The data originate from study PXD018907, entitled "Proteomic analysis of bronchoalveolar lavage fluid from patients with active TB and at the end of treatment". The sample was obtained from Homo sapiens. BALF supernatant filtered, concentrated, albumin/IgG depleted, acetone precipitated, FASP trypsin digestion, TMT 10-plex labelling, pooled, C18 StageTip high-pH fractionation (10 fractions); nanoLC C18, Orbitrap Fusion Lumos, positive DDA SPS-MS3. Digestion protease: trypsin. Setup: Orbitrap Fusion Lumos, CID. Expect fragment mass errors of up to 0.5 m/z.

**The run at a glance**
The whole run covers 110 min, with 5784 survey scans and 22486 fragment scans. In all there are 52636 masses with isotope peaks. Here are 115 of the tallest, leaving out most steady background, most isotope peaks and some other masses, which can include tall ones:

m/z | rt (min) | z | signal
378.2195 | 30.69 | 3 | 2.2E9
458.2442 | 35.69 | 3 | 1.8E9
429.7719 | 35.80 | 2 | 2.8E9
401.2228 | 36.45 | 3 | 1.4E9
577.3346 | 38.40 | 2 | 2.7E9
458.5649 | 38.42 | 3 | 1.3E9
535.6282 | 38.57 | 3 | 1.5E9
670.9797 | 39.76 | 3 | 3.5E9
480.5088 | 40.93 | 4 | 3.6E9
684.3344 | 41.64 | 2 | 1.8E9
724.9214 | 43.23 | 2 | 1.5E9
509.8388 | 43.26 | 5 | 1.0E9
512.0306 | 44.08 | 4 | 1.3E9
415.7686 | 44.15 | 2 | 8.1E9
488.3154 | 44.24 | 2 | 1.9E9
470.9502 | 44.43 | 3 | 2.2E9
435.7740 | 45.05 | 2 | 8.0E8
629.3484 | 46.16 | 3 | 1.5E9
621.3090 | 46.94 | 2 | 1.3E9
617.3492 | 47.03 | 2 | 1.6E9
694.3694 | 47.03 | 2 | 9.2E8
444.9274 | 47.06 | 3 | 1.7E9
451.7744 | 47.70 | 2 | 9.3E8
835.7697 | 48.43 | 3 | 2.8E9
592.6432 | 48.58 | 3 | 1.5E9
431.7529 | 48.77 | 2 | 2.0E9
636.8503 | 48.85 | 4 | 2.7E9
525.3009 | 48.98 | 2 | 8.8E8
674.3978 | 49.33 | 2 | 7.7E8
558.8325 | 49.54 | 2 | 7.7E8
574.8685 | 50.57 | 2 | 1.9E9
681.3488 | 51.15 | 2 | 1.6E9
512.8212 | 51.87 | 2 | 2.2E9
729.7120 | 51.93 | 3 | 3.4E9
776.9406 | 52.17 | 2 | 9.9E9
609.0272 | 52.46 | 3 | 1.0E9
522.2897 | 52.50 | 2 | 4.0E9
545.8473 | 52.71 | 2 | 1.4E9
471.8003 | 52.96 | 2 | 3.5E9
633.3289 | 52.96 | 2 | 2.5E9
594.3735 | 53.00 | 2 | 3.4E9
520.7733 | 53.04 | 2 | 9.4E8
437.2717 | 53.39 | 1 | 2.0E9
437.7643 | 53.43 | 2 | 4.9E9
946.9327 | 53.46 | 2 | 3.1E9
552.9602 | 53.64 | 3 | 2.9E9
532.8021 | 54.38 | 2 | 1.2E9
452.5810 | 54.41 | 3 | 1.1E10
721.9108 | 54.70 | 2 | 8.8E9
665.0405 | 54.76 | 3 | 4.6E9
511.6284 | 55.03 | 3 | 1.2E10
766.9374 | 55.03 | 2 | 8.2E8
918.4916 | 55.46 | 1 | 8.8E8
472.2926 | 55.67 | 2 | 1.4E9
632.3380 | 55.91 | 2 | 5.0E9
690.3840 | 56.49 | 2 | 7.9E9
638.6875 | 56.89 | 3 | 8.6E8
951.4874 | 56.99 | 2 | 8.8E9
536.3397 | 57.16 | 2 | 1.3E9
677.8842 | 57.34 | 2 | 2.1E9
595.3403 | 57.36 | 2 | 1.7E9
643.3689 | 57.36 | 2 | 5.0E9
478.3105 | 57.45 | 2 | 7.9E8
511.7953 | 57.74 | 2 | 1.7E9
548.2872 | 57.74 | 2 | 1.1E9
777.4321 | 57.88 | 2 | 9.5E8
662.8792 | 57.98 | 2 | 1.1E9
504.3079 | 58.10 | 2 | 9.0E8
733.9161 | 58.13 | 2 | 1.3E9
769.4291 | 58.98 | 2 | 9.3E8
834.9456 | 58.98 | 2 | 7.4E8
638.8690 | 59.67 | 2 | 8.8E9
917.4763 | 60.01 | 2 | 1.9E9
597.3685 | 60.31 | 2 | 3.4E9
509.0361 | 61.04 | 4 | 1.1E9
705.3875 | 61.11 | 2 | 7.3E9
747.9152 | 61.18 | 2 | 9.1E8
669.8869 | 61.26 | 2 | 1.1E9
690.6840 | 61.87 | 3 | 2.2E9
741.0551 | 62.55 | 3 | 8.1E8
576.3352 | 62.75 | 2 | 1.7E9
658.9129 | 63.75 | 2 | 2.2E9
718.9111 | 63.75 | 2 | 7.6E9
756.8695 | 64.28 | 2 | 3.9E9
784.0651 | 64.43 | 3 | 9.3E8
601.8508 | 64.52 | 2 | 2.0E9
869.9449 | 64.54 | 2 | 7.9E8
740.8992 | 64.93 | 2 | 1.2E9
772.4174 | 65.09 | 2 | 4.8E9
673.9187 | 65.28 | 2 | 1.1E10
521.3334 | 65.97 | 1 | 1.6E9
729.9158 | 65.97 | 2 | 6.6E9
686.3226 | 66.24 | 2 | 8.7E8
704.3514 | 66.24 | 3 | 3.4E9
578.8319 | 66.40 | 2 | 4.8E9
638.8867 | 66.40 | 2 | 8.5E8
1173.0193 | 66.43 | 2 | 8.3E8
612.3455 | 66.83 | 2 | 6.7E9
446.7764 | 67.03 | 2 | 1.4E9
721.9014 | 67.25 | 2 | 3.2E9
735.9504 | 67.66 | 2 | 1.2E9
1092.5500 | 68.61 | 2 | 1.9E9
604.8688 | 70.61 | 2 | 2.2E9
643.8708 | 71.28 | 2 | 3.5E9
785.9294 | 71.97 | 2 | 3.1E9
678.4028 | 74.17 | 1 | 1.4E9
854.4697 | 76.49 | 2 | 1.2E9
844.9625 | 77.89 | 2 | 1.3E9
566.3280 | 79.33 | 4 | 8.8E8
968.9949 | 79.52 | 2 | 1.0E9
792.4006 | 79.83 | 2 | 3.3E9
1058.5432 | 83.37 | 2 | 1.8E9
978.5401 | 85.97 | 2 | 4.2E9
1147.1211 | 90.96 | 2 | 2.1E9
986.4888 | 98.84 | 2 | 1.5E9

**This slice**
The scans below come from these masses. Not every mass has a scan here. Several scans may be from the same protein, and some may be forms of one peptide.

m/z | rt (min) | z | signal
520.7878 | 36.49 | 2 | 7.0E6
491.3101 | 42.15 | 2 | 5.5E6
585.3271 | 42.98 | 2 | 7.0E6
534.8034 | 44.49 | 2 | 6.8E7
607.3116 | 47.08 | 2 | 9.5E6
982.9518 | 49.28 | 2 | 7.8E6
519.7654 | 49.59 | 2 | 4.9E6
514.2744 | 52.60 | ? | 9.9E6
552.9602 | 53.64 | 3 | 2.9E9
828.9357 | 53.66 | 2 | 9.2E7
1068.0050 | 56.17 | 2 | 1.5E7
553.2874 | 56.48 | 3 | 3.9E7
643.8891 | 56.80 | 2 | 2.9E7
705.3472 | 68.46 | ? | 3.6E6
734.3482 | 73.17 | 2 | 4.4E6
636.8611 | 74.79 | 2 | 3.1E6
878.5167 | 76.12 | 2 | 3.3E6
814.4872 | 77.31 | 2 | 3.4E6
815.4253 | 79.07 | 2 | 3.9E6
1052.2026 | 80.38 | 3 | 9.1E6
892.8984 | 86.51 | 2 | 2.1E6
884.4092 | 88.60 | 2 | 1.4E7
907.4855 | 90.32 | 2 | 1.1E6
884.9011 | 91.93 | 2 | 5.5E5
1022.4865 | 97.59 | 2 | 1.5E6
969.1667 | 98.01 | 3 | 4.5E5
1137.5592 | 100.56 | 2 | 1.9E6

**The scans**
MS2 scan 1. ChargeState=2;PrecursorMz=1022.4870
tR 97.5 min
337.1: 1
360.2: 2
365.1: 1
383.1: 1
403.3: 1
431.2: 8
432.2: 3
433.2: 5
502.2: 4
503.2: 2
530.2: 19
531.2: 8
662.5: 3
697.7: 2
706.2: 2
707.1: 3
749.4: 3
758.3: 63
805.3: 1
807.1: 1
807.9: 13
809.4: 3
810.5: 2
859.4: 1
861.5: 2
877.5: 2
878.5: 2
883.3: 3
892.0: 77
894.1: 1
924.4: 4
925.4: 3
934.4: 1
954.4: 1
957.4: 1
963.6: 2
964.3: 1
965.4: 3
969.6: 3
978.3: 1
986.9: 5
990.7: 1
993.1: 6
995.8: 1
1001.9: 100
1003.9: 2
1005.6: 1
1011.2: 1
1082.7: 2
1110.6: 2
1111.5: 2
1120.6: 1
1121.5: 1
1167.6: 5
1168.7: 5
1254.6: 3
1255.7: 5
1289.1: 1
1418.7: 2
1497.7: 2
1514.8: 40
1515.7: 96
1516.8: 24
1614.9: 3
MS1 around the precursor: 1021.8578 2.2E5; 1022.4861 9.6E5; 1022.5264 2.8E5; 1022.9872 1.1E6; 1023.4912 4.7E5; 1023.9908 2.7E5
Peptide: DFPAVPYSGWDFNDGK(tmt) (0.99)
From: Alpha-amylase 1A (AMY1A, P0DUB6) (or a close relative)
Fragment ions:
m/z 360.2: b3
m/z 431.2: b4
m/z 432.2: b4 iso1
m/z 433.2: y2
m/z 502.2: a5
m/z 530.2: b5
m/z 662.5: y4
m/z 758.3: y11++
m/z 809.4: y5
m/z 810.5: y5 iso1
m/z 859.4: b8-H2O
m/z 924.4: y6
m/z 925.4: y6 iso1
m/z 934.4: b9
m/z 965.4: y15++
m/z 1167.6: y8
m/z 1254.6: y9
m/z 1497.7: y11-NH3
m/z 1514.8: y11

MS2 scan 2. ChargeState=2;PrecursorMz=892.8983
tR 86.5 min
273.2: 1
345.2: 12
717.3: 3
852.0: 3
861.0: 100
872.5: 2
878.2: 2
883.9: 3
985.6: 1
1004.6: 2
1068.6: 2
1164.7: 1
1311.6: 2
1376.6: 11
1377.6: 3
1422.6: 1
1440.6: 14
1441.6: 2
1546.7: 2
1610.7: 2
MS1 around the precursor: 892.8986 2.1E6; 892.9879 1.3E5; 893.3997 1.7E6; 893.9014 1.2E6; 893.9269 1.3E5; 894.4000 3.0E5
Peptide: (tmt)-N(deam)WGEGWGFM(ox)PSDR (0.90)
From: Alpha-amylase 1A (AMY1A, P0DUB6) (or a close relative)
Fragment ions:
m/z 273.2: y2-NH3
m/z 345.2: b1
m/z 717.3: b4
m/z 883.9: precursor-H2O++
m/z 1068.6: y9
m/z 1311.6: b9
m/z 1422.6: y12-H2O
m/z 1440.6: y12
m/z 1441.6: y12 iso1
m/z 1610.7: b12

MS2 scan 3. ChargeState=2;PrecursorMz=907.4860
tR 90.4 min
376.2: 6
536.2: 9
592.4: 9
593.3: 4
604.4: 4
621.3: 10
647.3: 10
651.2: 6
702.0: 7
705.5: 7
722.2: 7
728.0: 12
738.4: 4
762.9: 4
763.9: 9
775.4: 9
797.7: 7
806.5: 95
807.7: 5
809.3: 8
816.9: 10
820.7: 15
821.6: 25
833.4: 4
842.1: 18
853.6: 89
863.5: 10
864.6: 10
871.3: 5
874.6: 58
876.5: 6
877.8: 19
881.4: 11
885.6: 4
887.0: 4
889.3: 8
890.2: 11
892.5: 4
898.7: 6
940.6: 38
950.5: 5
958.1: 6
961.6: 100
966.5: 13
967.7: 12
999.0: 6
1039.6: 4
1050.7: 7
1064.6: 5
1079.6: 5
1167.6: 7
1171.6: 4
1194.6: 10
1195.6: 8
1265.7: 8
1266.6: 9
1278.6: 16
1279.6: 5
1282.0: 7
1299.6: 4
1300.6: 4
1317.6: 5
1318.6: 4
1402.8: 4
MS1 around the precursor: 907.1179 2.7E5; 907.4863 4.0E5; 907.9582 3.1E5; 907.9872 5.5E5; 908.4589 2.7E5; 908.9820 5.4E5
Peptide: (tmt)-GFGGVQVSPPNENVAI (0.85)
From: Alpha-amylase 1A (AMY1A, P0DUB6) (or a close relative)
Fragment ions:
m/z 738.4: y7-H2O
m/z 775.4: b6
m/z 853.6: y8
m/z 874.6: b7
m/z 898.7: precursor-H2O++
m/z 940.6: y9
m/z 961.6: b8
m/z 1039.6: y10
m/z 1167.6: y11
m/z 1266.6: y12

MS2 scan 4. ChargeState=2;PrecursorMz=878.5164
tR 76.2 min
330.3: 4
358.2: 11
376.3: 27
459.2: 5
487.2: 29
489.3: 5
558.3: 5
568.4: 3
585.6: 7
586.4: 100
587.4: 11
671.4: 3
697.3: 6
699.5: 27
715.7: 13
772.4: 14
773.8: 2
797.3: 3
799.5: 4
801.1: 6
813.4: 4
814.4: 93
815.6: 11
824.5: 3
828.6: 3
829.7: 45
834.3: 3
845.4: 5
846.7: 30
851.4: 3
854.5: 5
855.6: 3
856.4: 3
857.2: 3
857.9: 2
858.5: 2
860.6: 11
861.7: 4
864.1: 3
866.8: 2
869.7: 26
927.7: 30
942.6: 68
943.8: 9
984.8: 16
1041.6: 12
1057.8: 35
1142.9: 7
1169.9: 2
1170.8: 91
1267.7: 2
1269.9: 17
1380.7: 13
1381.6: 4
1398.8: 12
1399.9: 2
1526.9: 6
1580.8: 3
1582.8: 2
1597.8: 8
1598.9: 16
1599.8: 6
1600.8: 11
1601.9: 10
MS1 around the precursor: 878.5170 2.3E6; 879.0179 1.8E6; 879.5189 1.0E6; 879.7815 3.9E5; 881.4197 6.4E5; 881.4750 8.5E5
Peptide: (tmt)-QEVIDLGGEPIK(tmt) (0.99)
From: Alpha-amylase 1A (AMY1A, P0DUB6) (or a close relative)
Fragment ions:
m/z 330.3: a1
m/z 358.2: b1
m/z 376.3: y1
m/z 459.2: a2
m/z 487.2: b2
m/z 489.3: y2
m/z 558.3: a3
m/z 586.4: y3 or b3
m/z 671.4: a4
m/z 699.5: b4
m/z 715.7: y4
m/z 772.4: y5
m/z 797.3: b5-NH3
m/z 814.4: b5
m/z 815.6: b5 iso1
m/z 829.7: y6
m/z 869.7: precursor-H2O++
m/z 927.7: b6
m/z 942.6: y7
m/z 943.8: y7 iso1
m/z 984.8: b7
m/z 1041.6: b8
m/z 1057.8: y8
m/z 1170.8: y9
m/z 1267.7: b10
m/z 1269.9: y10
m/z 1380.7: b11
m/z 1381.6: b11 iso1
m/z 1398.8: y11
m/z 1399.9: y11 iso1

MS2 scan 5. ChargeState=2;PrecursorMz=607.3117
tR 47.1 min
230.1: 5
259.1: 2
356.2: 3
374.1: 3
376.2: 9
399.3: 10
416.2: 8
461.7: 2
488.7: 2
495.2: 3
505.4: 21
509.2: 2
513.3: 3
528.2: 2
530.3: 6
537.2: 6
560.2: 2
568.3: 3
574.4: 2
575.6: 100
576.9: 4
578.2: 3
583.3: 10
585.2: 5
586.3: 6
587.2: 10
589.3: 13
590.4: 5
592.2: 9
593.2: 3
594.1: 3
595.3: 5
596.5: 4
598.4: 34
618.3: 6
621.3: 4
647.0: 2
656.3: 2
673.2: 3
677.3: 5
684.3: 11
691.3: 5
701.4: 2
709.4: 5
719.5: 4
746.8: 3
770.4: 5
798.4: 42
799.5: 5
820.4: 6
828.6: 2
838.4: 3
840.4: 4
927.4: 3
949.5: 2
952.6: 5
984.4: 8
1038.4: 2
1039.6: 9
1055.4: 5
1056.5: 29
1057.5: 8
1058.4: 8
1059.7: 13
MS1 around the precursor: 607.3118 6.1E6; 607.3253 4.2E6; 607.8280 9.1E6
Peptide: (tmt)-GSYFNPGSR (0.99)
From: Alpha-amylase 1A (AMY1A, P0DUB6) (or a close relative)
Fragment ions:
m/z 259.1: a1
m/z 356.2: b2-H2O
m/z 374.1: b2
m/z 399.3: y4-NH3
m/z 416.2: y4
m/z 509.2: a3
m/z 513.3: y5-NH3
m/z 530.3: y5
m/z 537.2: b3
m/z 598.4: precursor-H2O++
m/z 656.3: a4
m/z 677.3: y6
m/z 684.3: b4
m/z 770.4: a5
m/z 798.4: b5
m/z 799.5: b5 iso1
m/z 840.4: y7
m/z 927.4: y8
m/z 1039.6: b8

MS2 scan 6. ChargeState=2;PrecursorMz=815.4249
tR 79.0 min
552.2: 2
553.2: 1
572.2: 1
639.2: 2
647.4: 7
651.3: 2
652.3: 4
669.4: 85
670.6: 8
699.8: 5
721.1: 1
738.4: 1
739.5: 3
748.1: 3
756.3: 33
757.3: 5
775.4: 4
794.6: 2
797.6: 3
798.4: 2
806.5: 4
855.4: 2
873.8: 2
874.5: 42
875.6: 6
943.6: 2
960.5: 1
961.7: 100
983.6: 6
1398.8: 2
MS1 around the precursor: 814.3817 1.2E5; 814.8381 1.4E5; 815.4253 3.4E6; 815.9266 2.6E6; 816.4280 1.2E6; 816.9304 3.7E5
Compared with scan 3, the neutral mass is about 184.12 Da lighter. Recurring here: scan 3's b6, b7 and b8. Shifted by that mass: that scan's y8 to 669.4 (y6 here), y9 to 756.3 (y7 here), y10 to 855.4 (y8 here), y11 to 983.6 (y9 here).
Peptide: (tmt)-GFGGVQVSPPNENV (0.90)
From: Alpha-amylase 1A (AMY1A, P0DUB6) (or a close relative)
Fragment ions:
m/z 647.4: b5
m/z 651.3: y6-H2O
m/z 652.3: y6-NH3
m/z 669.4: y6
m/z 738.4: y7-H2O
m/z 739.5: y7-NH3
m/z 756.3: y7
m/z 757.3: y7 iso1
m/z 775.4: b6
m/z 806.5: precursor-H2O++
m/z 855.4: y8
m/z 874.5: b7
m/z 875.6: b7 iso1
m/z 943.6: b8-H2O
m/z 961.7: b8
m/z 983.6: y9
m/z 1398.8: b12

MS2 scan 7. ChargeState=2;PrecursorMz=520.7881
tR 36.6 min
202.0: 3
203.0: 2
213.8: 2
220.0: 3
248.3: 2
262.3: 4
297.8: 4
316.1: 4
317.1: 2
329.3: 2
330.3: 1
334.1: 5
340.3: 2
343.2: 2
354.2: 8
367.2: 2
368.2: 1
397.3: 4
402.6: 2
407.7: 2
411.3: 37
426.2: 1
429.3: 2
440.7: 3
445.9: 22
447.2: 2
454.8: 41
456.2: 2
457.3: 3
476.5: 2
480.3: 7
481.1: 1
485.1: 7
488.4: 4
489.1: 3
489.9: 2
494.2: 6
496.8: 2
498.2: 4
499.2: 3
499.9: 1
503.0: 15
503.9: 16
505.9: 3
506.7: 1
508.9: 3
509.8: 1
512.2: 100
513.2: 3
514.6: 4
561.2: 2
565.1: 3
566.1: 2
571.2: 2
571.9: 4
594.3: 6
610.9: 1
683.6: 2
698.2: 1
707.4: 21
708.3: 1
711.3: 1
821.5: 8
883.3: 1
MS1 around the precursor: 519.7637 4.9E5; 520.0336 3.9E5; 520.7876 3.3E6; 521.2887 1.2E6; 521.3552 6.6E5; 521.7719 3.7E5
Peptide: (tmt)-LHNLNSN (0.99)
From: Alpha-amylase 1A (AMY1A, P0DUB6) (or a close relative)
Fragment ions:
m/z 202.0: y2-H2O
m/z 220.0: y2
m/z 316.1: y3-H2O
m/z 334.1: y3
m/z 343.2: b1
m/z 354.2: b4++
m/z 411.3: b5++
m/z 445.9: b6-H2O++
m/z 454.8: b6++
m/z 480.3: b2
m/z 481.1: b2 iso1
m/z 512.2: precursor-H2O++
m/z 561.2: y5
m/z 594.3: b3
m/z 707.4: b4
m/z 708.3: b4 iso1
m/z 821.5: b5

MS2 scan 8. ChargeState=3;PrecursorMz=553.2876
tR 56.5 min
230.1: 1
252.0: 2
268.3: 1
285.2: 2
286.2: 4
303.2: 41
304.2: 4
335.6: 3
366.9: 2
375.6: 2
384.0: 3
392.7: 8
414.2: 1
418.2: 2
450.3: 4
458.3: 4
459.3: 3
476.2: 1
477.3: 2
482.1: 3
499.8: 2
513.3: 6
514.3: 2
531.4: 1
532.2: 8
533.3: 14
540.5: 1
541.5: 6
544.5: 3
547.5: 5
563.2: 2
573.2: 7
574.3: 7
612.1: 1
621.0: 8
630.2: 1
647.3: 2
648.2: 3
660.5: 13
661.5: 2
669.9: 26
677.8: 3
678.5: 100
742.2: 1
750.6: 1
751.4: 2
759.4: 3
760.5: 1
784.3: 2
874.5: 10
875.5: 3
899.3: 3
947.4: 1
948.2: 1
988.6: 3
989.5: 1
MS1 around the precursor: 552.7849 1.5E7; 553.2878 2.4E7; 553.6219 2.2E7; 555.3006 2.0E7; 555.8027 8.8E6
Peptide: (tmt)-ALVFVDNHDN(deam)QR (0.99)
From: Alpha-amylase 1A (AMY1A, P0DUB6) (or a close relative)
Fragment ions:
m/z 286.2: y2-NH3
m/z 303.2: y2
m/z 335.6: y5++
m/z 392.7: y6++
m/z 418.2: y3
m/z 450.3: y7++
m/z 499.8: y8++
m/z 513.3: b3
m/z 514.3: b3 iso1
m/z 533.3: y4
m/z 573.2: y9++
m/z 621.0: b9++
m/z 660.5: b4
m/z 661.5: b4 iso1
m/z 678.5: b10++
m/z 759.4: b5
m/z 760.5: b5 iso1
m/z 784.3: y6
m/z 874.5: b6
m/z 875.5: b6 iso1
m/z 899.3: y7
m/z 988.6: b7
m/z 989.5: b7 iso1

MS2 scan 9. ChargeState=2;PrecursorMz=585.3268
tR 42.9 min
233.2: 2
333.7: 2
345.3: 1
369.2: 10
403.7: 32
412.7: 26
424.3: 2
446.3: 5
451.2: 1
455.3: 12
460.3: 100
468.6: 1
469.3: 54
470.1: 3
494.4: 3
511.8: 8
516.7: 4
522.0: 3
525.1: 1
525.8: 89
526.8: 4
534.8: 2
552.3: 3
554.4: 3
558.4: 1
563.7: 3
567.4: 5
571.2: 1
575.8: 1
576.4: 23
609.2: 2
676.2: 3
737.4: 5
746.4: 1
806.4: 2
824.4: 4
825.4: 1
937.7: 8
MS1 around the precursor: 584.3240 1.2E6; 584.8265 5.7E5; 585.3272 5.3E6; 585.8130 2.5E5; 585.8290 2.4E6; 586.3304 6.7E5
Peptide: (tmt)-GHGAGGASILT (0.99)
From: Alpha-amylase 1A (AMY1A, P0DUB6) (or a close relative)
Fragment ions:
m/z 233.2: y2
m/z 369.2: b7++
m/z 403.7: b8-H2O++
m/z 412.7: b8++
m/z 424.3: b2
m/z 460.3: b9-H2O++
m/z 469.3: b9++
m/z 525.8: b10++
m/z 552.3: b4
m/z 576.4: precursor-H2O++
m/z 737.4: b7
m/z 806.4: b8-H2O
m/z 824.4: b8
m/z 825.4: b8 iso1
m/z 937.7: b9

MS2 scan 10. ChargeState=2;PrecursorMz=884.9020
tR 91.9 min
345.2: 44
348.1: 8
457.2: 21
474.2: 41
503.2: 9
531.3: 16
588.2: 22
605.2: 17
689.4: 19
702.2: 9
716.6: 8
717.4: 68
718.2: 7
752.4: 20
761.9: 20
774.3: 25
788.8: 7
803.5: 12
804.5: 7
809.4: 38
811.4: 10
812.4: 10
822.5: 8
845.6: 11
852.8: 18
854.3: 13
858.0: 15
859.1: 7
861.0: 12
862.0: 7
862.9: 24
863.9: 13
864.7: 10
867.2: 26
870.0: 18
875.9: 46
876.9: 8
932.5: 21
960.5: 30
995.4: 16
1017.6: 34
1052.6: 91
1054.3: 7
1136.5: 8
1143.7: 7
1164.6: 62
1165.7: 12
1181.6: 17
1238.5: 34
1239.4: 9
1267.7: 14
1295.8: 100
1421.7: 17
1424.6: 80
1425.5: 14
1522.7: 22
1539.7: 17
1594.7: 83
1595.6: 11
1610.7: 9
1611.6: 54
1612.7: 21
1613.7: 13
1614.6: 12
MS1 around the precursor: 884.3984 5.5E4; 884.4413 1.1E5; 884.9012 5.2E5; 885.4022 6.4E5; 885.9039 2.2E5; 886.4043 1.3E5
Against scan 2, this peptide measures about 15.99 Da lighter. Recurring here: that scan's b1 and b4. Moved by the same mass: that scan's b12 to 1594.7, y9 to 1052.6, y12 to 1424.6.
Peptide: (tmt)-N(deam)WGEGWGFMPSDR (0.99)
From: Alpha-amylase 1A (AMY1A, P0DUB6) (or a close relative)
Fragment ions:
m/z 345.2: b1
m/z 457.2: y4-NH3
m/z 474.2: y4
m/z 503.2: a2
m/z 531.3: b2
m/z 588.2: b3 or y5-NH3
m/z 605.2: y5
m/z 689.4: a4
m/z 717.4: b4
m/z 718.2: b4 iso1
m/z 752.4: y6
m/z 774.3: b5
m/z 809.4: y7
m/z 875.9: precursor-H2O++
m/z 960.5: b6
m/z 995.4: y8
m/z 1017.6: b7
m/z 1052.6: y9
m/z 1136.5: a8
m/z 1164.6: b8
m/z 1165.7: b8 iso1
m/z 1181.6: y10
m/z 1238.5: y11
m/z 1239.4: y11 iso1
m/z 1424.6: y12
m/z 1425.5: y12 iso1
m/z 1594.7: b12
m/z 1595.6: b12 iso1

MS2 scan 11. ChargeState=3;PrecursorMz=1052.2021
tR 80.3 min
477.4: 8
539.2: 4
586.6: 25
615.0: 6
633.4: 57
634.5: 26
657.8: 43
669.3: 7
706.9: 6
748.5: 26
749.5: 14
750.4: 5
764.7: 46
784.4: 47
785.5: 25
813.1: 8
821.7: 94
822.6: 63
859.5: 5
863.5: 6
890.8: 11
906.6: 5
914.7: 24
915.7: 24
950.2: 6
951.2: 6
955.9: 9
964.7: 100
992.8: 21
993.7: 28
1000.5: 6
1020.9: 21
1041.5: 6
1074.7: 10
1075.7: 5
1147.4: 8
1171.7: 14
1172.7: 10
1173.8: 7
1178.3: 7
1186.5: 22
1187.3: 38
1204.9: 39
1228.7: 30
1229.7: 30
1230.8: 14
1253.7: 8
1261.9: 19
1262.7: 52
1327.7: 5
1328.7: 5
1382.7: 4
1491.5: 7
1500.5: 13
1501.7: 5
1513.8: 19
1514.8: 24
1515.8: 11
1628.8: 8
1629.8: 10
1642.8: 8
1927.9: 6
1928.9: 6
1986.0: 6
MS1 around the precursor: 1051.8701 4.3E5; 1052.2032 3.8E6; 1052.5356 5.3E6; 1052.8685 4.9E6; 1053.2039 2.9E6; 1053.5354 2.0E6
Peptide: (tmt)-YFEN(deam)GK(tmt)DVNDWVGPPNDN(deam)GVTK(tmt) (0.98)
From: Alpha-amylase 1A (AMY1A, P0DUB6)
Fragment ions:
m/z 477.4: y2
m/z 586.6: y9++
m/z 615.0: y10++
m/z 633.4: y4
m/z 634.5: y4 iso1
m/z 657.8: b7++
m/z 669.3: b3
m/z 706.9: b8++
m/z 748.5: y5
m/z 749.5: y5 iso1
m/z 784.4: b4
m/z 785.5: b4 iso1
m/z 821.7: b10++
m/z 863.5: y6
m/z 914.7: b11++
m/z 992.8: b13++
m/z 1074.7: y8
m/z 1075.7: y8 iso1
m/z 1171.7: y9
m/z 1172.7: y9 iso1
m/z 1186.5: y18++
m/z 1228.7: y10
m/z 1261.9: b18++
m/z 1327.7: y11
m/z 1328.7: y11 iso1
m/z 1513.8: y12
m/z 1628.8: y13
m/z 1629.8: y13 iso1

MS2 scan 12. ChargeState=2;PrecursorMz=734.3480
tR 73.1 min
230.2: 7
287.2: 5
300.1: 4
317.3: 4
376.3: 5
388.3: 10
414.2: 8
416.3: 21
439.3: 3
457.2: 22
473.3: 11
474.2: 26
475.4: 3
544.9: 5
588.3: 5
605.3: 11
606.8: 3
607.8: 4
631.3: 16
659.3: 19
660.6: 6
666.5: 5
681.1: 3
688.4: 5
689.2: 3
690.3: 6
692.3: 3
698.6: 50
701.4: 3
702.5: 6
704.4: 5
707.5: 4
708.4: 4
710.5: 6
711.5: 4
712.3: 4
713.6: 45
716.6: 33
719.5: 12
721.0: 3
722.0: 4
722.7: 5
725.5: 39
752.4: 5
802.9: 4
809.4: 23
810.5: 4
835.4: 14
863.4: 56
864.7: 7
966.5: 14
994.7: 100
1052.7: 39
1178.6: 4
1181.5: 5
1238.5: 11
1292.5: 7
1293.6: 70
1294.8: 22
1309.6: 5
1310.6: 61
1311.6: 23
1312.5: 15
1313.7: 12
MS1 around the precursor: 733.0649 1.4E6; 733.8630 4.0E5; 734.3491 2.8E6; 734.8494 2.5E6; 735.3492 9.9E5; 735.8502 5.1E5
Compared with scan 10, this peptide measures about 301.11 Da lighter. Recurring here: scan 10's y4, y5, y6, y7 and y10. Moved by the same mass: that scan's b4 to 416.3 (b2 here), b5 to 473.3 (b3 here), b6 to 659.3 (b4 here), b8 to 863.4 (b6 here), b12 to 1293.6 (b10 here).
Peptide: (tmt)-GEGWGFMPSDR (0.99)
From: Alpha-amylase 1A (AMY1A, P0DUB6) (or a close relative)
Fragment ions:
m/z 287.2: b1
m/z 388.3: a2
m/z 416.3: b2
m/z 457.2: y4-NH3
m/z 473.3: b3
m/z 474.2: y4
m/z 475.4: y4 iso1
m/z 588.3: y5-NH3
m/z 605.3: y5
m/z 631.3: a4
m/z 659.3: b4
m/z 688.4: a5
m/z 725.5: precursor-H2O++
m/z 752.4: y6
m/z 809.4: y7
m/z 810.5: y7 iso1
m/z 835.4: a6
m/z 863.4: b6
m/z 966.5: a7
m/z 1178.6: b9
m/z 1181.5: y10
m/z 1293.6: b10
m/z 1294.8: b10 iso1

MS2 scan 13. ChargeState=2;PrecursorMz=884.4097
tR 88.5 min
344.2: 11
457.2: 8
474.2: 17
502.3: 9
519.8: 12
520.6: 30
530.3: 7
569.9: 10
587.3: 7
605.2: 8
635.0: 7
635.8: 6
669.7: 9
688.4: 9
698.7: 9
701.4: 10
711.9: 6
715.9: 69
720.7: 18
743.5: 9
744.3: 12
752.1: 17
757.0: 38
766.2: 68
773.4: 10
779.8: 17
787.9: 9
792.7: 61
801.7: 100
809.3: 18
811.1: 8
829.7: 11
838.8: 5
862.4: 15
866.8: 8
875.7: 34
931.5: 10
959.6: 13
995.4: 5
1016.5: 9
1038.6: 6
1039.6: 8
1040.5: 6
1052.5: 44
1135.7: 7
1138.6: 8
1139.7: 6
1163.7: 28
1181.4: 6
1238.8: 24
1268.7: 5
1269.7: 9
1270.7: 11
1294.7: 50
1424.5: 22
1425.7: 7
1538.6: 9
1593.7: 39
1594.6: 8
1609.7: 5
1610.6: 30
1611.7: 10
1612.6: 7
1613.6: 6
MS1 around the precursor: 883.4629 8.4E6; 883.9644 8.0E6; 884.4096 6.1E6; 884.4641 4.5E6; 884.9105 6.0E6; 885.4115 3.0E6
Against scan 10, this peptide measures about 0.98 Da lighter. Shared peaks include that scan's y5, y6, y7, y8, y9, y10, y11 and y12.
Peptide: (tmt)-NWGEGWGFMPSDR (0.99)
From: Alpha-amylase 1A (AMY1A, P0DUB6) (or a close relative)
Fragment ions:
m/z 344.2: b1
m/z 457.2: y4-NH3
m/z 474.2: y4
m/z 502.3: a2
m/z 530.3: b2
m/z 605.2: y5
m/z 688.4: a4
m/z 752.1: y6
m/z 773.4: b5
m/z 809.3: y7
m/z 875.7: precursor-H2O++
m/z 931.5: a6
m/z 959.6: b6
m/z 995.4: y8
m/z 1016.5: b7
m/z 1052.5: y9
m/z 1163.7: b8
m/z 1181.4: y10
m/z 1238.8: y11
m/z 1294.7: b9
m/z 1424.5: y12
m/z 1425.7: y12 iso1
m/z 1593.7: b12
m/z 1594.6: b12 iso1

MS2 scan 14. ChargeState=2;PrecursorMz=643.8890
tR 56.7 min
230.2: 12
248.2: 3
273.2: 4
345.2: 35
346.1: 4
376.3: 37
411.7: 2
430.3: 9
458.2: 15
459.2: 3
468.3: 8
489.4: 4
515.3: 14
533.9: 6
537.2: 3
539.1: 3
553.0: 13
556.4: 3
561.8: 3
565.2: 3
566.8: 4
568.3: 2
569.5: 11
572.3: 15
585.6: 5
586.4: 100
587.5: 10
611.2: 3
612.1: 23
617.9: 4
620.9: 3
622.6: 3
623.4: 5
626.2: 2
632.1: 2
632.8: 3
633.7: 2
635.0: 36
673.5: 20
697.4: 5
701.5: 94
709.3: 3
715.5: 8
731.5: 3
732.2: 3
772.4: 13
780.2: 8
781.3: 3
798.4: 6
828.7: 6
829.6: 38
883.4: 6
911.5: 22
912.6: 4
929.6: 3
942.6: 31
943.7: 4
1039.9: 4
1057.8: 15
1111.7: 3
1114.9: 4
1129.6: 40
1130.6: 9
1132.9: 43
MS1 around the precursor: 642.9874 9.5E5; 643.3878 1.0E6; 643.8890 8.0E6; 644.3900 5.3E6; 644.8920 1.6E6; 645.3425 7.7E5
Relative to scan 4, the neutral mass is about 469.25 Da lighter. Recurring here: scan 4's y1, y2, y4, y5, y6 and y7. Shifted by that mass: that scan's b5 to 345.2 (b1 here), b6 to 458.2 (b2 here), b7 to 515.3 (b3 here), b8 to 572.3 (b4 here), b10 to 798.4 (b6 here).
Peptide: (tmt)-DLGGEPIK(tmt) (0.99)
From: Alpha-amylase 1A (AMY1A, P0DUB6) (or a close relative)
Fragment ions:
m/z 345.2: b1
m/z 376.3: y1
m/z 430.3: a2
m/z 458.2: b2
m/z 459.2: b2 iso1
m/z 489.4: y2
m/z 515.3: b3
m/z 568.3: y3-H2O
m/z 572.3: b4
m/z 586.4: y3
m/z 587.5: y3 iso1
m/z 635.0: precursor-H2O++
m/z 673.5: a5
m/z 697.4: y4-H2O
m/z 701.5: b5
m/z 715.5: y4
m/z 772.4: y5
m/z 798.4: b6
m/z 829.6: y6
m/z 911.5: b7
m/z 912.6: b7 iso1
m/z 942.6: y7
m/z 943.7: y7 iso1

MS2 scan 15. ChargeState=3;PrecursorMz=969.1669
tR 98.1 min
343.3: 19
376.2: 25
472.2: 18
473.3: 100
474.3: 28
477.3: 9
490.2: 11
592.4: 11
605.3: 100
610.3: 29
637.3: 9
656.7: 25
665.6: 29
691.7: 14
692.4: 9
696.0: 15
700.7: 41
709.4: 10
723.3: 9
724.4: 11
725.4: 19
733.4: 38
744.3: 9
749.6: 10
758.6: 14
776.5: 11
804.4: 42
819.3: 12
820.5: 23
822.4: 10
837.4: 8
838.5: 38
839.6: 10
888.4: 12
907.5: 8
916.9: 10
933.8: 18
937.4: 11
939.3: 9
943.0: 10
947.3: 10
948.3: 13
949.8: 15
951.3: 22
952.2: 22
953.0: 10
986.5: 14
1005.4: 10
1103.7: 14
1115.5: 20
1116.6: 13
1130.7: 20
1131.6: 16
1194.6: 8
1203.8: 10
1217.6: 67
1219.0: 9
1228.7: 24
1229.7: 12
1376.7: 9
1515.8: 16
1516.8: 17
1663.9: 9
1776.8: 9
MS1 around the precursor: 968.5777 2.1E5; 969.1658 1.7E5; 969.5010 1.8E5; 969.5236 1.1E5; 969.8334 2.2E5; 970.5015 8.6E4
Peptide: (tmt)-IEIDNGDELTADFLYEEVHPK(tmt) (0.99)
From: Twinfilin-1 (TWF1, Q12792)
Fragment ions:
m/z 343.3: b1
m/z 376.2: y1
m/z 472.2: b2
m/z 473.3: y2
m/z 474.3: y2 iso1
m/z 592.4: y3-H2O
m/z 610.3: y3
m/z 665.6: b10++
m/z 696.0: y9++
m/z 700.7: b11++
m/z 709.4: y4
m/z 749.6: b12-H2O++
m/z 758.6: b12++
m/z 820.5: y5-H2O
m/z 838.5: y5
m/z 888.4: b14++
m/z 986.5: b7
m/z 1103.7: y17++
m/z 1115.5: b8
m/z 1116.6: b8 iso1
m/z 1130.7: y7
m/z 1131.6: y7 iso1
m/z 1228.7: b9
m/z 1229.7: b9 iso1
m/z 1515.8: b12
m/z 1516.8: b12 iso1

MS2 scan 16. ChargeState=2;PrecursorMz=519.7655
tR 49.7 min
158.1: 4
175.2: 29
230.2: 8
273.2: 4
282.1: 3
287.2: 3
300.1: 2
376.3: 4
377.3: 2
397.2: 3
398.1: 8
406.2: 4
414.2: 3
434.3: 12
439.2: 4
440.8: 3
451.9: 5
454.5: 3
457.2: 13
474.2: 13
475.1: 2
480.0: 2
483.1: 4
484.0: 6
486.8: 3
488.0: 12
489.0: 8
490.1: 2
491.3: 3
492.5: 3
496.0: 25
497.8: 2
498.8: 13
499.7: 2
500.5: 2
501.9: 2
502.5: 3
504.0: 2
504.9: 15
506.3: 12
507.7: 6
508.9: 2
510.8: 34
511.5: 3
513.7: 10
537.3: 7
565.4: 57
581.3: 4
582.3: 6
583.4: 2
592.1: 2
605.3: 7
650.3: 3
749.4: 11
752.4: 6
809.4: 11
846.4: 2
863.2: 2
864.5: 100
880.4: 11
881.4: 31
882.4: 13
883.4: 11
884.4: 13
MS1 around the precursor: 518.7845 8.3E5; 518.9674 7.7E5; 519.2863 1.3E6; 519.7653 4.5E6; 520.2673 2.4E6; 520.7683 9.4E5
Against scan 12, this peptide measures about 429.16 Da lighter. Recurring here: scan 12's b1, y4, y5 and y6. Moved by the same mass: scan 12's b6 to 434.3 (b2 here), b9 to 749.4 (b5 here), b10 to 864.5 (b6 here).
Peptide: (tmt)-GFMPSDR (0.99)
From: Alpha-amylase 1A (AMY1A, P0DUB6) (or a close relative)
Fragment ions:
m/z 158.1: y1-NH3
m/z 175.2: y1
m/z 273.2: y2-NH3
m/z 287.2: b1
m/z 406.2: a2
m/z 434.3: b2
m/z 457.2: y4-NH3
m/z 474.2: y4
m/z 475.1: y4 iso1
m/z 510.8: precursor-H2O++
m/z 537.3: a3
m/z 565.4: b3
m/z 605.3: y5
m/z 749.4: b5
m/z 752.4: y6
m/z 846.4: b6-H2O
m/z 864.5: b6

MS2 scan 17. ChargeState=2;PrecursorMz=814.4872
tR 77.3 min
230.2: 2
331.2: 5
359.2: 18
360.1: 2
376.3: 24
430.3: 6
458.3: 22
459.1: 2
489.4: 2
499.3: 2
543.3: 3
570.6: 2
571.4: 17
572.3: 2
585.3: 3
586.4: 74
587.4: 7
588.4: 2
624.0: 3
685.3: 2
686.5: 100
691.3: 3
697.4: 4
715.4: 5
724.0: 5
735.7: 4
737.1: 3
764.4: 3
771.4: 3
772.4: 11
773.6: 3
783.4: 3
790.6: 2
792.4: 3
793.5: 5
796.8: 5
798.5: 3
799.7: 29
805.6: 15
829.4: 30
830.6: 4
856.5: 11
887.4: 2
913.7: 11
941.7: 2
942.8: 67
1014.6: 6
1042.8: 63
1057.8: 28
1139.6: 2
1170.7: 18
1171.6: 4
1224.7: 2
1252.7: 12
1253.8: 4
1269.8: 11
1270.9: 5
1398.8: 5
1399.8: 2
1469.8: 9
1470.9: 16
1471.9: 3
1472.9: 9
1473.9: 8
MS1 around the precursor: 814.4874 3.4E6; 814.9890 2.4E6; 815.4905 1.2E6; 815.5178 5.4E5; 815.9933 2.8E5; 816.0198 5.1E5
Against scan 4, this peptide measures about 128.06 Da lighter. The peaks in common include scan 4's y2, y4, y5, y6, y7, y8, y9 and y10. Shifted by that mass: that scan's b2 to 359.2 (b1 here), b4 to 571.4 (b3 here), b5 to 686.5 (b4 here), b6 to 799.7 (b5 here), b7 to 856.5 (b6 here).
Peptide: (tmt)-EVIDLGGEPIK(tmt) (0.99)
From: Alpha-amylase 1A (AMY1A, P0DUB6) (or a close relative)
Fragment ions:
m/z 331.2: a1
m/z 359.2: b1
m/z 360.1: b1 iso1
m/z 376.3: y1
m/z 430.3: a2
m/z 458.3: b2
m/z 459.1: b2 iso1
m/z 489.4: y2
m/z 543.3: a3
m/z 571.4: b3
m/z 572.3: b3 iso1
m/z 586.4: y3
m/z 587.4: y3 iso1
m/z 686.5: b4
m/z 697.4: y4-H2O
m/z 715.4: y4
m/z 772.4: y5
m/z 773.6: y5 iso1
m/z 799.7: b5
m/z 805.6: precursor-H2O++
m/z 829.4: y6
m/z 830.6: y6 iso1
m/z 856.5: b6
m/z 913.7: b7
m/z 942.8: y7
m/z 1014.6: a8
m/z 1057.8: y8
m/z 1139.6: b9
m/z 1170.7: y9
m/z 1171.6: y9 iso1
m/z 1252.7: b10
m/z 1253.8: b10 iso1
m/z 1269.8: y10
m/z 1270.9: y10 iso1

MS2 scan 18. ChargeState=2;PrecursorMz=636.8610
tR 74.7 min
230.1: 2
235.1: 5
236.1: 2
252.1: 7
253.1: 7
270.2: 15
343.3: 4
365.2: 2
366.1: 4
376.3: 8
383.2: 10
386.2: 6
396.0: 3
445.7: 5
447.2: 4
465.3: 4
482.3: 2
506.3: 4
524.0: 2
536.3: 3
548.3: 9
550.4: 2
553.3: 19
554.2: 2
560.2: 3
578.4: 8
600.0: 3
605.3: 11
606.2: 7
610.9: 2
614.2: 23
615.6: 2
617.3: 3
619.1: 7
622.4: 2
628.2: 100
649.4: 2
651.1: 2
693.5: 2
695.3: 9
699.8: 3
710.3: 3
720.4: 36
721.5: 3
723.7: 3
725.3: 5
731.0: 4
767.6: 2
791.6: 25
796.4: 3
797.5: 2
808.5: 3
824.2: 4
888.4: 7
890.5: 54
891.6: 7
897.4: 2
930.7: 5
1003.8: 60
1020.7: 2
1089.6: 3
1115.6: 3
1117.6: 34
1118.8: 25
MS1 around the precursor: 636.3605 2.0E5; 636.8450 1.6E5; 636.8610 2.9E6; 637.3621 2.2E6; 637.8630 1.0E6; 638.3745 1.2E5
Peptide: (tmt)-IYVDAVINH (0.99)
From: Alpha-amylase 1A (AMY1A, P0DUB6) (or a close relative)
Fragment ions:
m/z 252.1: y2-H2O
m/z 253.1: y2-NH3
m/z 270.2: y2
m/z 343.3: b1
m/z 365.2: y3-H2O
m/z 366.1: y3-NH3
m/z 383.2: y3
m/z 465.3: y4-NH3
m/z 482.3: y4
m/z 506.3: b2
m/z 536.3: y5-NH3
m/z 553.3: y5
m/z 554.2: y5 iso1
m/z 605.3: b3
m/z 628.2: precursor-H2O++
m/z 720.4: b4
m/z 721.5: b4 iso1
m/z 791.6: b5
m/z 890.5: b6
m/z 891.6: b6 iso1
m/z 1003.8: b7
m/z 1089.6: a8
m/z 1117.6: b8
m/z 1118.8: b8 iso1

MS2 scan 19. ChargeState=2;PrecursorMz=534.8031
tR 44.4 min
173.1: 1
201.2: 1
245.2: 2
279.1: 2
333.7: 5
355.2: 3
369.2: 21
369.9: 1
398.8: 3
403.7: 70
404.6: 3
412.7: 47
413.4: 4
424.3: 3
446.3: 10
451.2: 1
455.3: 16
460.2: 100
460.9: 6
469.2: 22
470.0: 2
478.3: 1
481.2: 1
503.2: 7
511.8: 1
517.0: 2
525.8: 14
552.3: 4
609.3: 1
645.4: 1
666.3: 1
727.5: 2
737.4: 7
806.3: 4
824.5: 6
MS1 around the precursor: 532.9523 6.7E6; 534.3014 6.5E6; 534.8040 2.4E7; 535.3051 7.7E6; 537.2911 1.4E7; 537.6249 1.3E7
Against scan 9, the neutral mass is about 101.05 Da lighter. Recurring here: scan 9's b2, b4, b7, b7++, b8, b8++ and b9++.
Peptide: (tmt)-GHGAGGASIL (0.99)
From: Alpha-amylase 1A (AMY1A, P0DUB6) (or a close relative)
Fragment ions:
m/z 333.7: b6++
m/z 369.2: b7++
m/z 412.7: b8++
m/z 424.3: b2
m/z 460.2: y5
m/z 469.2: b9++
m/z 525.8: precursor-H2O++
m/z 552.3: b4
m/z 609.3: b5
m/z 737.4: b7
m/z 806.3: b8-H2O
m/z 824.5: b8

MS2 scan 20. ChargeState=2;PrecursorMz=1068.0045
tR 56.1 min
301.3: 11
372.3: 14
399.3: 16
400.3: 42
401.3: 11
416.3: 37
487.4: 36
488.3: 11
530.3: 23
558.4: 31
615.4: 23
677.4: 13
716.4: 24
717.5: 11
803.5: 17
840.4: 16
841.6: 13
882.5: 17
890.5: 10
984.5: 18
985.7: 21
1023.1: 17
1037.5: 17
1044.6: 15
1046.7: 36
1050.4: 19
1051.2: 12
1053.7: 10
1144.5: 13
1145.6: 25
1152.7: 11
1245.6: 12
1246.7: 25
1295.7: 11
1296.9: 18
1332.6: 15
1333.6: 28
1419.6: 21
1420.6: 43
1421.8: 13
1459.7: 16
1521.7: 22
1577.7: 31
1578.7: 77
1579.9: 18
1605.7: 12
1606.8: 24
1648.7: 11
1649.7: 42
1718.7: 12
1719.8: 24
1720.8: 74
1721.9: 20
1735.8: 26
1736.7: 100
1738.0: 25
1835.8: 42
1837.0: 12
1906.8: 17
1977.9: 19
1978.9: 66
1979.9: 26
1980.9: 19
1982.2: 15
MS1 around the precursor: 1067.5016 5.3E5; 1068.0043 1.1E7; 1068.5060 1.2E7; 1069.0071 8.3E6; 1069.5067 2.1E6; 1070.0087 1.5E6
Relative to scan 5, the neutral mass is about 921.39 Da heavier. Shared peaks include scan 5's y4, y5, y6 and y7. Moved by the same mass: scan 5's b2 to 1295.7 (b12 here), b4 to 1605.7 (b14 here), b5 to 1719.8 (b15 here).
Peptide: (tmt)-AVSAGTSSTC(cam)GSYFNPGSR (0.99)
From: Alpha-amylase 1A (AMY1A, P0DUB6) (or a close relative)
Fragment ions:
m/z 301.3: b1
m/z 372.3: a2
m/z 399.3: y4-NH3
m/z 400.3: b2
m/z 401.3: b2 iso1
m/z 416.3: y4
m/z 487.4: b3
m/z 488.3: b3 iso1
m/z 530.3: y5
m/z 558.4: b4
m/z 615.4: b5
m/z 677.4: y6
m/z 716.4: b6
m/z 717.5: b6 iso1
m/z 803.5: b7
m/z 840.4: y7
m/z 890.5: b8
m/z 984.5: y9
m/z 1144.5: y10
m/z 1245.6: y11
m/z 1295.7: b12
m/z 1332.6: y12
m/z 1419.6: y13
m/z 1577.7: y15
m/z 1605.7: b14
m/z 1648.7: y16
m/z 1718.7: y17-NH3
m/z 1719.8: b15
m/z 1735.8: y17

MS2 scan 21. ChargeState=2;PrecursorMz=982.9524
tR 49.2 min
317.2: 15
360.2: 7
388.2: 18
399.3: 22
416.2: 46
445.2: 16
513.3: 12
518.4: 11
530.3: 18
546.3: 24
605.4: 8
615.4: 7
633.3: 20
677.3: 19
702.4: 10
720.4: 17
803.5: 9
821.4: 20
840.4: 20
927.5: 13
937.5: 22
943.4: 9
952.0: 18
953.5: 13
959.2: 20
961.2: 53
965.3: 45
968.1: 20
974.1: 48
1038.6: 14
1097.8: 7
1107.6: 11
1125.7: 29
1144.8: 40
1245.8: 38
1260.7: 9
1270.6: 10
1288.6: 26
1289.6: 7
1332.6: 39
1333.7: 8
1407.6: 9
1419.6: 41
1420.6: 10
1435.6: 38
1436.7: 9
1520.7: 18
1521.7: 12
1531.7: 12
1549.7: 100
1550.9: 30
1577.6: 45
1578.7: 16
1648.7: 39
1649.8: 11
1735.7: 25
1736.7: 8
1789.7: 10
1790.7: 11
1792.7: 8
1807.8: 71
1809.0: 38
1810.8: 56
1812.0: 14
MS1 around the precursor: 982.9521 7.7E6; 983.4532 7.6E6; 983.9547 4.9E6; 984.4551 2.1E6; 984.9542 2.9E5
Against scan 20, the neutral mass is about 170.10 Da lighter. Recurring here: that scan's y5, y6, y7, y11, y12, y13, y15 and y16. Moved by the same mass: scan 20's b3 to 317.2 (b1 here), b4 to 388.2 (b2 here), b5 to 445.2 (b3 here), b6 to 546.3 (b4 here), b7 to 633.3 (b5 here).
Peptide: (tmt)-SAGTSSTC(cam)GSYFNPGSR (0.99)
From: Alpha-amylase 1A (AMY1A, P0DUB6) (or a close relative)
Fragment ions:
m/z 317.2: b1
m/z 360.2: a2
m/z 388.2: b2
m/z 399.3: y4-NH3
m/z 416.2: y4
m/z 445.2: b3
m/z 513.3: y5-NH3
m/z 518.4: a4
m/z 530.3: y5
m/z 546.3: b4
m/z 605.4: a5
m/z 615.4: b5-H2O
m/z 633.3: b5
m/z 677.3: y6
m/z 702.4: b6-H2O
m/z 720.4: b6
m/z 803.5: b7-H2O
m/z 821.4: b7
m/z 840.4: y7
m/z 927.5: y8
m/z 953.5: a8
m/z 974.1: precursor-H2O++
m/z 1038.6: b9
m/z 1107.6: b10-H2O
m/z 1245.8: y11
m/z 1270.6: b11-H2O
m/z 1288.6: b11
m/z 1289.6: b11 iso1
m/z 1332.6: y12
m/z 1333.7: y12 iso1
m/z 1407.6: a12
m/z 1419.6: y13
m/z 1420.6: y13 iso1
m/z 1435.6: b12
m/z 1436.7: b12 iso1
m/z 1520.7: y14
m/z 1521.7: y14 iso1
m/z 1531.7: b13-H2O
m/z 1549.7: b13
m/z 1550.9: b13 iso1
m/z 1577.6: y15
m/z 1578.7: y15 iso1
m/z 1648.7: y16
m/z 1649.8: y16 iso1

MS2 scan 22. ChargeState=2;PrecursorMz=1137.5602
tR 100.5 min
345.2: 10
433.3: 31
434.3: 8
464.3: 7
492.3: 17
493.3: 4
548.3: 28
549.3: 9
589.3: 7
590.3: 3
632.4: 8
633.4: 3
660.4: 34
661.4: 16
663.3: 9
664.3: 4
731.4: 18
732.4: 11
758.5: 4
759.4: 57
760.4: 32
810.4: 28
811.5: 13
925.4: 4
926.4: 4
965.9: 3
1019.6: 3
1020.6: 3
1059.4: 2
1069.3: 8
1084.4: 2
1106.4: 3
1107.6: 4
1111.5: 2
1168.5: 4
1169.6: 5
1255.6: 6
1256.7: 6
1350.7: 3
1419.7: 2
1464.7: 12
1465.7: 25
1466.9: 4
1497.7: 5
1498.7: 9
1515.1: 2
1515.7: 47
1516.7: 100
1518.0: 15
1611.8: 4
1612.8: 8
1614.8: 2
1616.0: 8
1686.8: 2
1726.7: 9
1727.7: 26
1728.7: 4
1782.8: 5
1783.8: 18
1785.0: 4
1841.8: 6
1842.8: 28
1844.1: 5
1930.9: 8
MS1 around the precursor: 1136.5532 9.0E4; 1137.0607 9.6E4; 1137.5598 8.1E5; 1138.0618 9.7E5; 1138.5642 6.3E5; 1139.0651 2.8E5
Peptide: (tmt)-DFPAVPYSGWDFN(deam)DGK(tmt) (0.99)
From: Alpha-amylase 1A (AMY1A, P0DUB6) (or a close relative)
Fragment ions:
m/z 345.2: b1
m/z 433.3: y2
m/z 434.3: y2 iso1
m/z 464.3: a2
m/z 492.3: b2
m/z 493.3: b2 iso1
m/z 548.3: y3
m/z 549.3: y3 iso1
m/z 589.3: b3
m/z 590.3: b3 iso1
m/z 632.4: a4
m/z 660.4: b4
m/z 661.4: b4 iso1
m/z 663.3: y4
m/z 664.3: y4 iso1
m/z 731.4: a5
m/z 758.5: y11++
m/z 759.4: b5
m/z 760.4: b5 iso1
m/z 810.4: y5
m/z 811.5: y5 iso1
m/z 925.4: y6
m/z 1019.6: b7
m/z 1111.5: y7
m/z 1168.5: y8
m/z 1255.6: y9
m/z 1464.7: b11
m/z 1497.7: y11-H2O
m/z 1498.7: y11-NH3
m/z 1515.7: y11
m/z 1611.8: b12
m/z 1614.8: y12
m/z 1726.7: b13
m/z 1782.8: y14
m/z 1841.8: b14

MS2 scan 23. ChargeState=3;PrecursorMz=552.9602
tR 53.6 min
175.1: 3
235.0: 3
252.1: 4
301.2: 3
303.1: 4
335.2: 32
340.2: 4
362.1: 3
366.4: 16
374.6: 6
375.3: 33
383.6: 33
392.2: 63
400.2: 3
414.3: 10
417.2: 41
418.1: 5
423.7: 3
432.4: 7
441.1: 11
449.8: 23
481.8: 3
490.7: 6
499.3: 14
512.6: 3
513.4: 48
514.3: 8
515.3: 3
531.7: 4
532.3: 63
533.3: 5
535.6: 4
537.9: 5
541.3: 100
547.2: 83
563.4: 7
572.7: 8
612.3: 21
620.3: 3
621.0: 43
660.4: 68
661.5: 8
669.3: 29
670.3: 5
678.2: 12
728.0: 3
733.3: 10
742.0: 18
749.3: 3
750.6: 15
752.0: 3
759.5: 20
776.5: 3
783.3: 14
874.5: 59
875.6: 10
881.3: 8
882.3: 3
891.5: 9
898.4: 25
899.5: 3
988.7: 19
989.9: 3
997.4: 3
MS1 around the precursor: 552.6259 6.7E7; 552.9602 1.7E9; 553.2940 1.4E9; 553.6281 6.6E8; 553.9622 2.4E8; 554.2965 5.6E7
Against scan 8, this peptide measures about 0.98 Da lighter. The peaks in common include scan 8's b5, b6, b7, b9++, b10++, y2, y5++ and y9++.
Peptide: (tmt)-ALVFVDNHDNQR (0.99)
From: Alpha-amylase 1A (AMY1A, P0DUB6) (or a close relative)
Fragment ions:
m/z 175.1: y1
m/z 301.2: b1
m/z 303.1: y2
m/z 335.2: y5++
m/z 392.2: y6++
m/z 400.2: y3-NH3
m/z 414.3: b2
m/z 417.2: y3
m/z 418.1: y3 iso1
m/z 449.8: y7++
m/z 499.3: y8++
m/z 513.4: b3
m/z 514.3: b3 iso1
m/z 532.3: y4
m/z 533.3: y4 iso1
m/z 547.2: precursor-H2O+++
m/z 563.4: b8++
m/z 572.7: y9++
m/z 621.0: b9++
m/z 660.4: b4
m/z 661.5: b4 iso1
m/z 669.3: y5
m/z 670.3: y5 iso1
m/z 678.2: b10++
m/z 733.3: b11-NH3++ or b11-H2O++
m/z 742.0: b11++
m/z 759.5: b5
m/z 783.3: y6
m/z 874.5: b6
m/z 875.6: b6 iso1
m/z 881.3: y7-NH3
m/z 882.3: y7-NH3 iso1
m/z 898.4: y7
m/z 899.5: y7 iso1
m/z 988.7: b7
m/z 997.4: y8

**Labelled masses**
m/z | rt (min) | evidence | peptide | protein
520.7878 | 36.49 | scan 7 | (tmt)-LHNLNSN | AMY1A (or a close relative)
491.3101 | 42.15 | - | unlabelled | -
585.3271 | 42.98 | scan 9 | (tmt)-GHGAGGASILT | AMY1A (or a close relative)
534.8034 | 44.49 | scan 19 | (tmt)-GHGAGGASIL | AMY1A (or a close relative)
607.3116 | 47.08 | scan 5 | (tmt)-GSYFNPGSR | AMY1A (or a close relative)
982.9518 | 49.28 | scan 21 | (tmt)-SAGTSSTC(cam)GSYFNPGSR | AMY1A (or a close relative)
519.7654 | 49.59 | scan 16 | (tmt)-GFMPSDR | AMY1A (or a close relative)
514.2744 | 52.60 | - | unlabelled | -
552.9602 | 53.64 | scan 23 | (tmt)-ALVFVDNHDNQR | AMY1A (or a close relative)
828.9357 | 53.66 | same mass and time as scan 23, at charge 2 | (tmt)-ALVFVDNHDNQR | AMY1A (or a close relative)
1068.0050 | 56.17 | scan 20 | (tmt)-AVSAGTSSTC(cam)GSYFNPGSR | AMY1A (or a close relative)
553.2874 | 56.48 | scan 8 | (tmt)-ALVFVDNHDN(deam)QR | AMY1A (or a close relative)
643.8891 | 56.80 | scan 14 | (tmt)-DLGGEPIK(tmt) | AMY1A (or a close relative)
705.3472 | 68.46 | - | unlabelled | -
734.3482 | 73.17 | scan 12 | (tmt)-GEGWGFMPSDR | AMY1A (or a close relative)
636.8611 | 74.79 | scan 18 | (tmt)-IYVDAVINH | AMY1A (or a close relative)
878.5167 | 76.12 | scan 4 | (tmt)-QEVIDLGGEPIK(tmt) | AMY1A (or a close relative)
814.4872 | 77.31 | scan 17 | (tmt)-EVIDLGGEPIK(tmt) | AMY1A (or a close relative)
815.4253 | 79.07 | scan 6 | (tmt)-GFGGVQVSPPNENV | AMY1A (or a close relative)
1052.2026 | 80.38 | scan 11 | (tmt)-YFEN(deam)GK(tmt)DVNDWVGPPNDN(deam)GVTK(tmt) | AMY1A
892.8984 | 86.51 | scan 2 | (tmt)-N(deam)WGEGWGFM(ox)PSDR | AMY1A (or a close relative)
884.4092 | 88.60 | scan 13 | (tmt)-NWGEGWGFMPSDR | AMY1A (or a close relative)
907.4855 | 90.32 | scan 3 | (tmt)-GFGGVQVSPPNENVAI | AMY1A (or a close relative)
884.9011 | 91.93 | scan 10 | (tmt)-N(deam)WGEGWGFMPSDR | AMY1A (or a close relative)
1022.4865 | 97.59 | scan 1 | DFPAVPYSGWDFNDGK(tmt) | AMY1A (or a close relative)
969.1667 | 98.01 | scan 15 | (tmt)-IEIDNGDELTADFLYEEVHPK(tmt) | TWF1
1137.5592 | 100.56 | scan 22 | (tmt)-DFPAVPYSGWDFN(deam)DGK(tmt) | AMY1A (or a close relative)

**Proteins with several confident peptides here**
- Scans 1, 2, 3, 4, 5, 6, 7, 8, 9, 10, 11, 12, 13, 14, 16, 17, 18, 19, 20, 21, 22 and 23: 18 peptides of Alpha-amylase 1A (AMY1A, P0DUB6). These scans cover residues 51-66, 108-116, 121-155, 229-235, 247-258, 294-329 and 362-383 of its 511 residues. 17 of the peptides could also come from a close relative.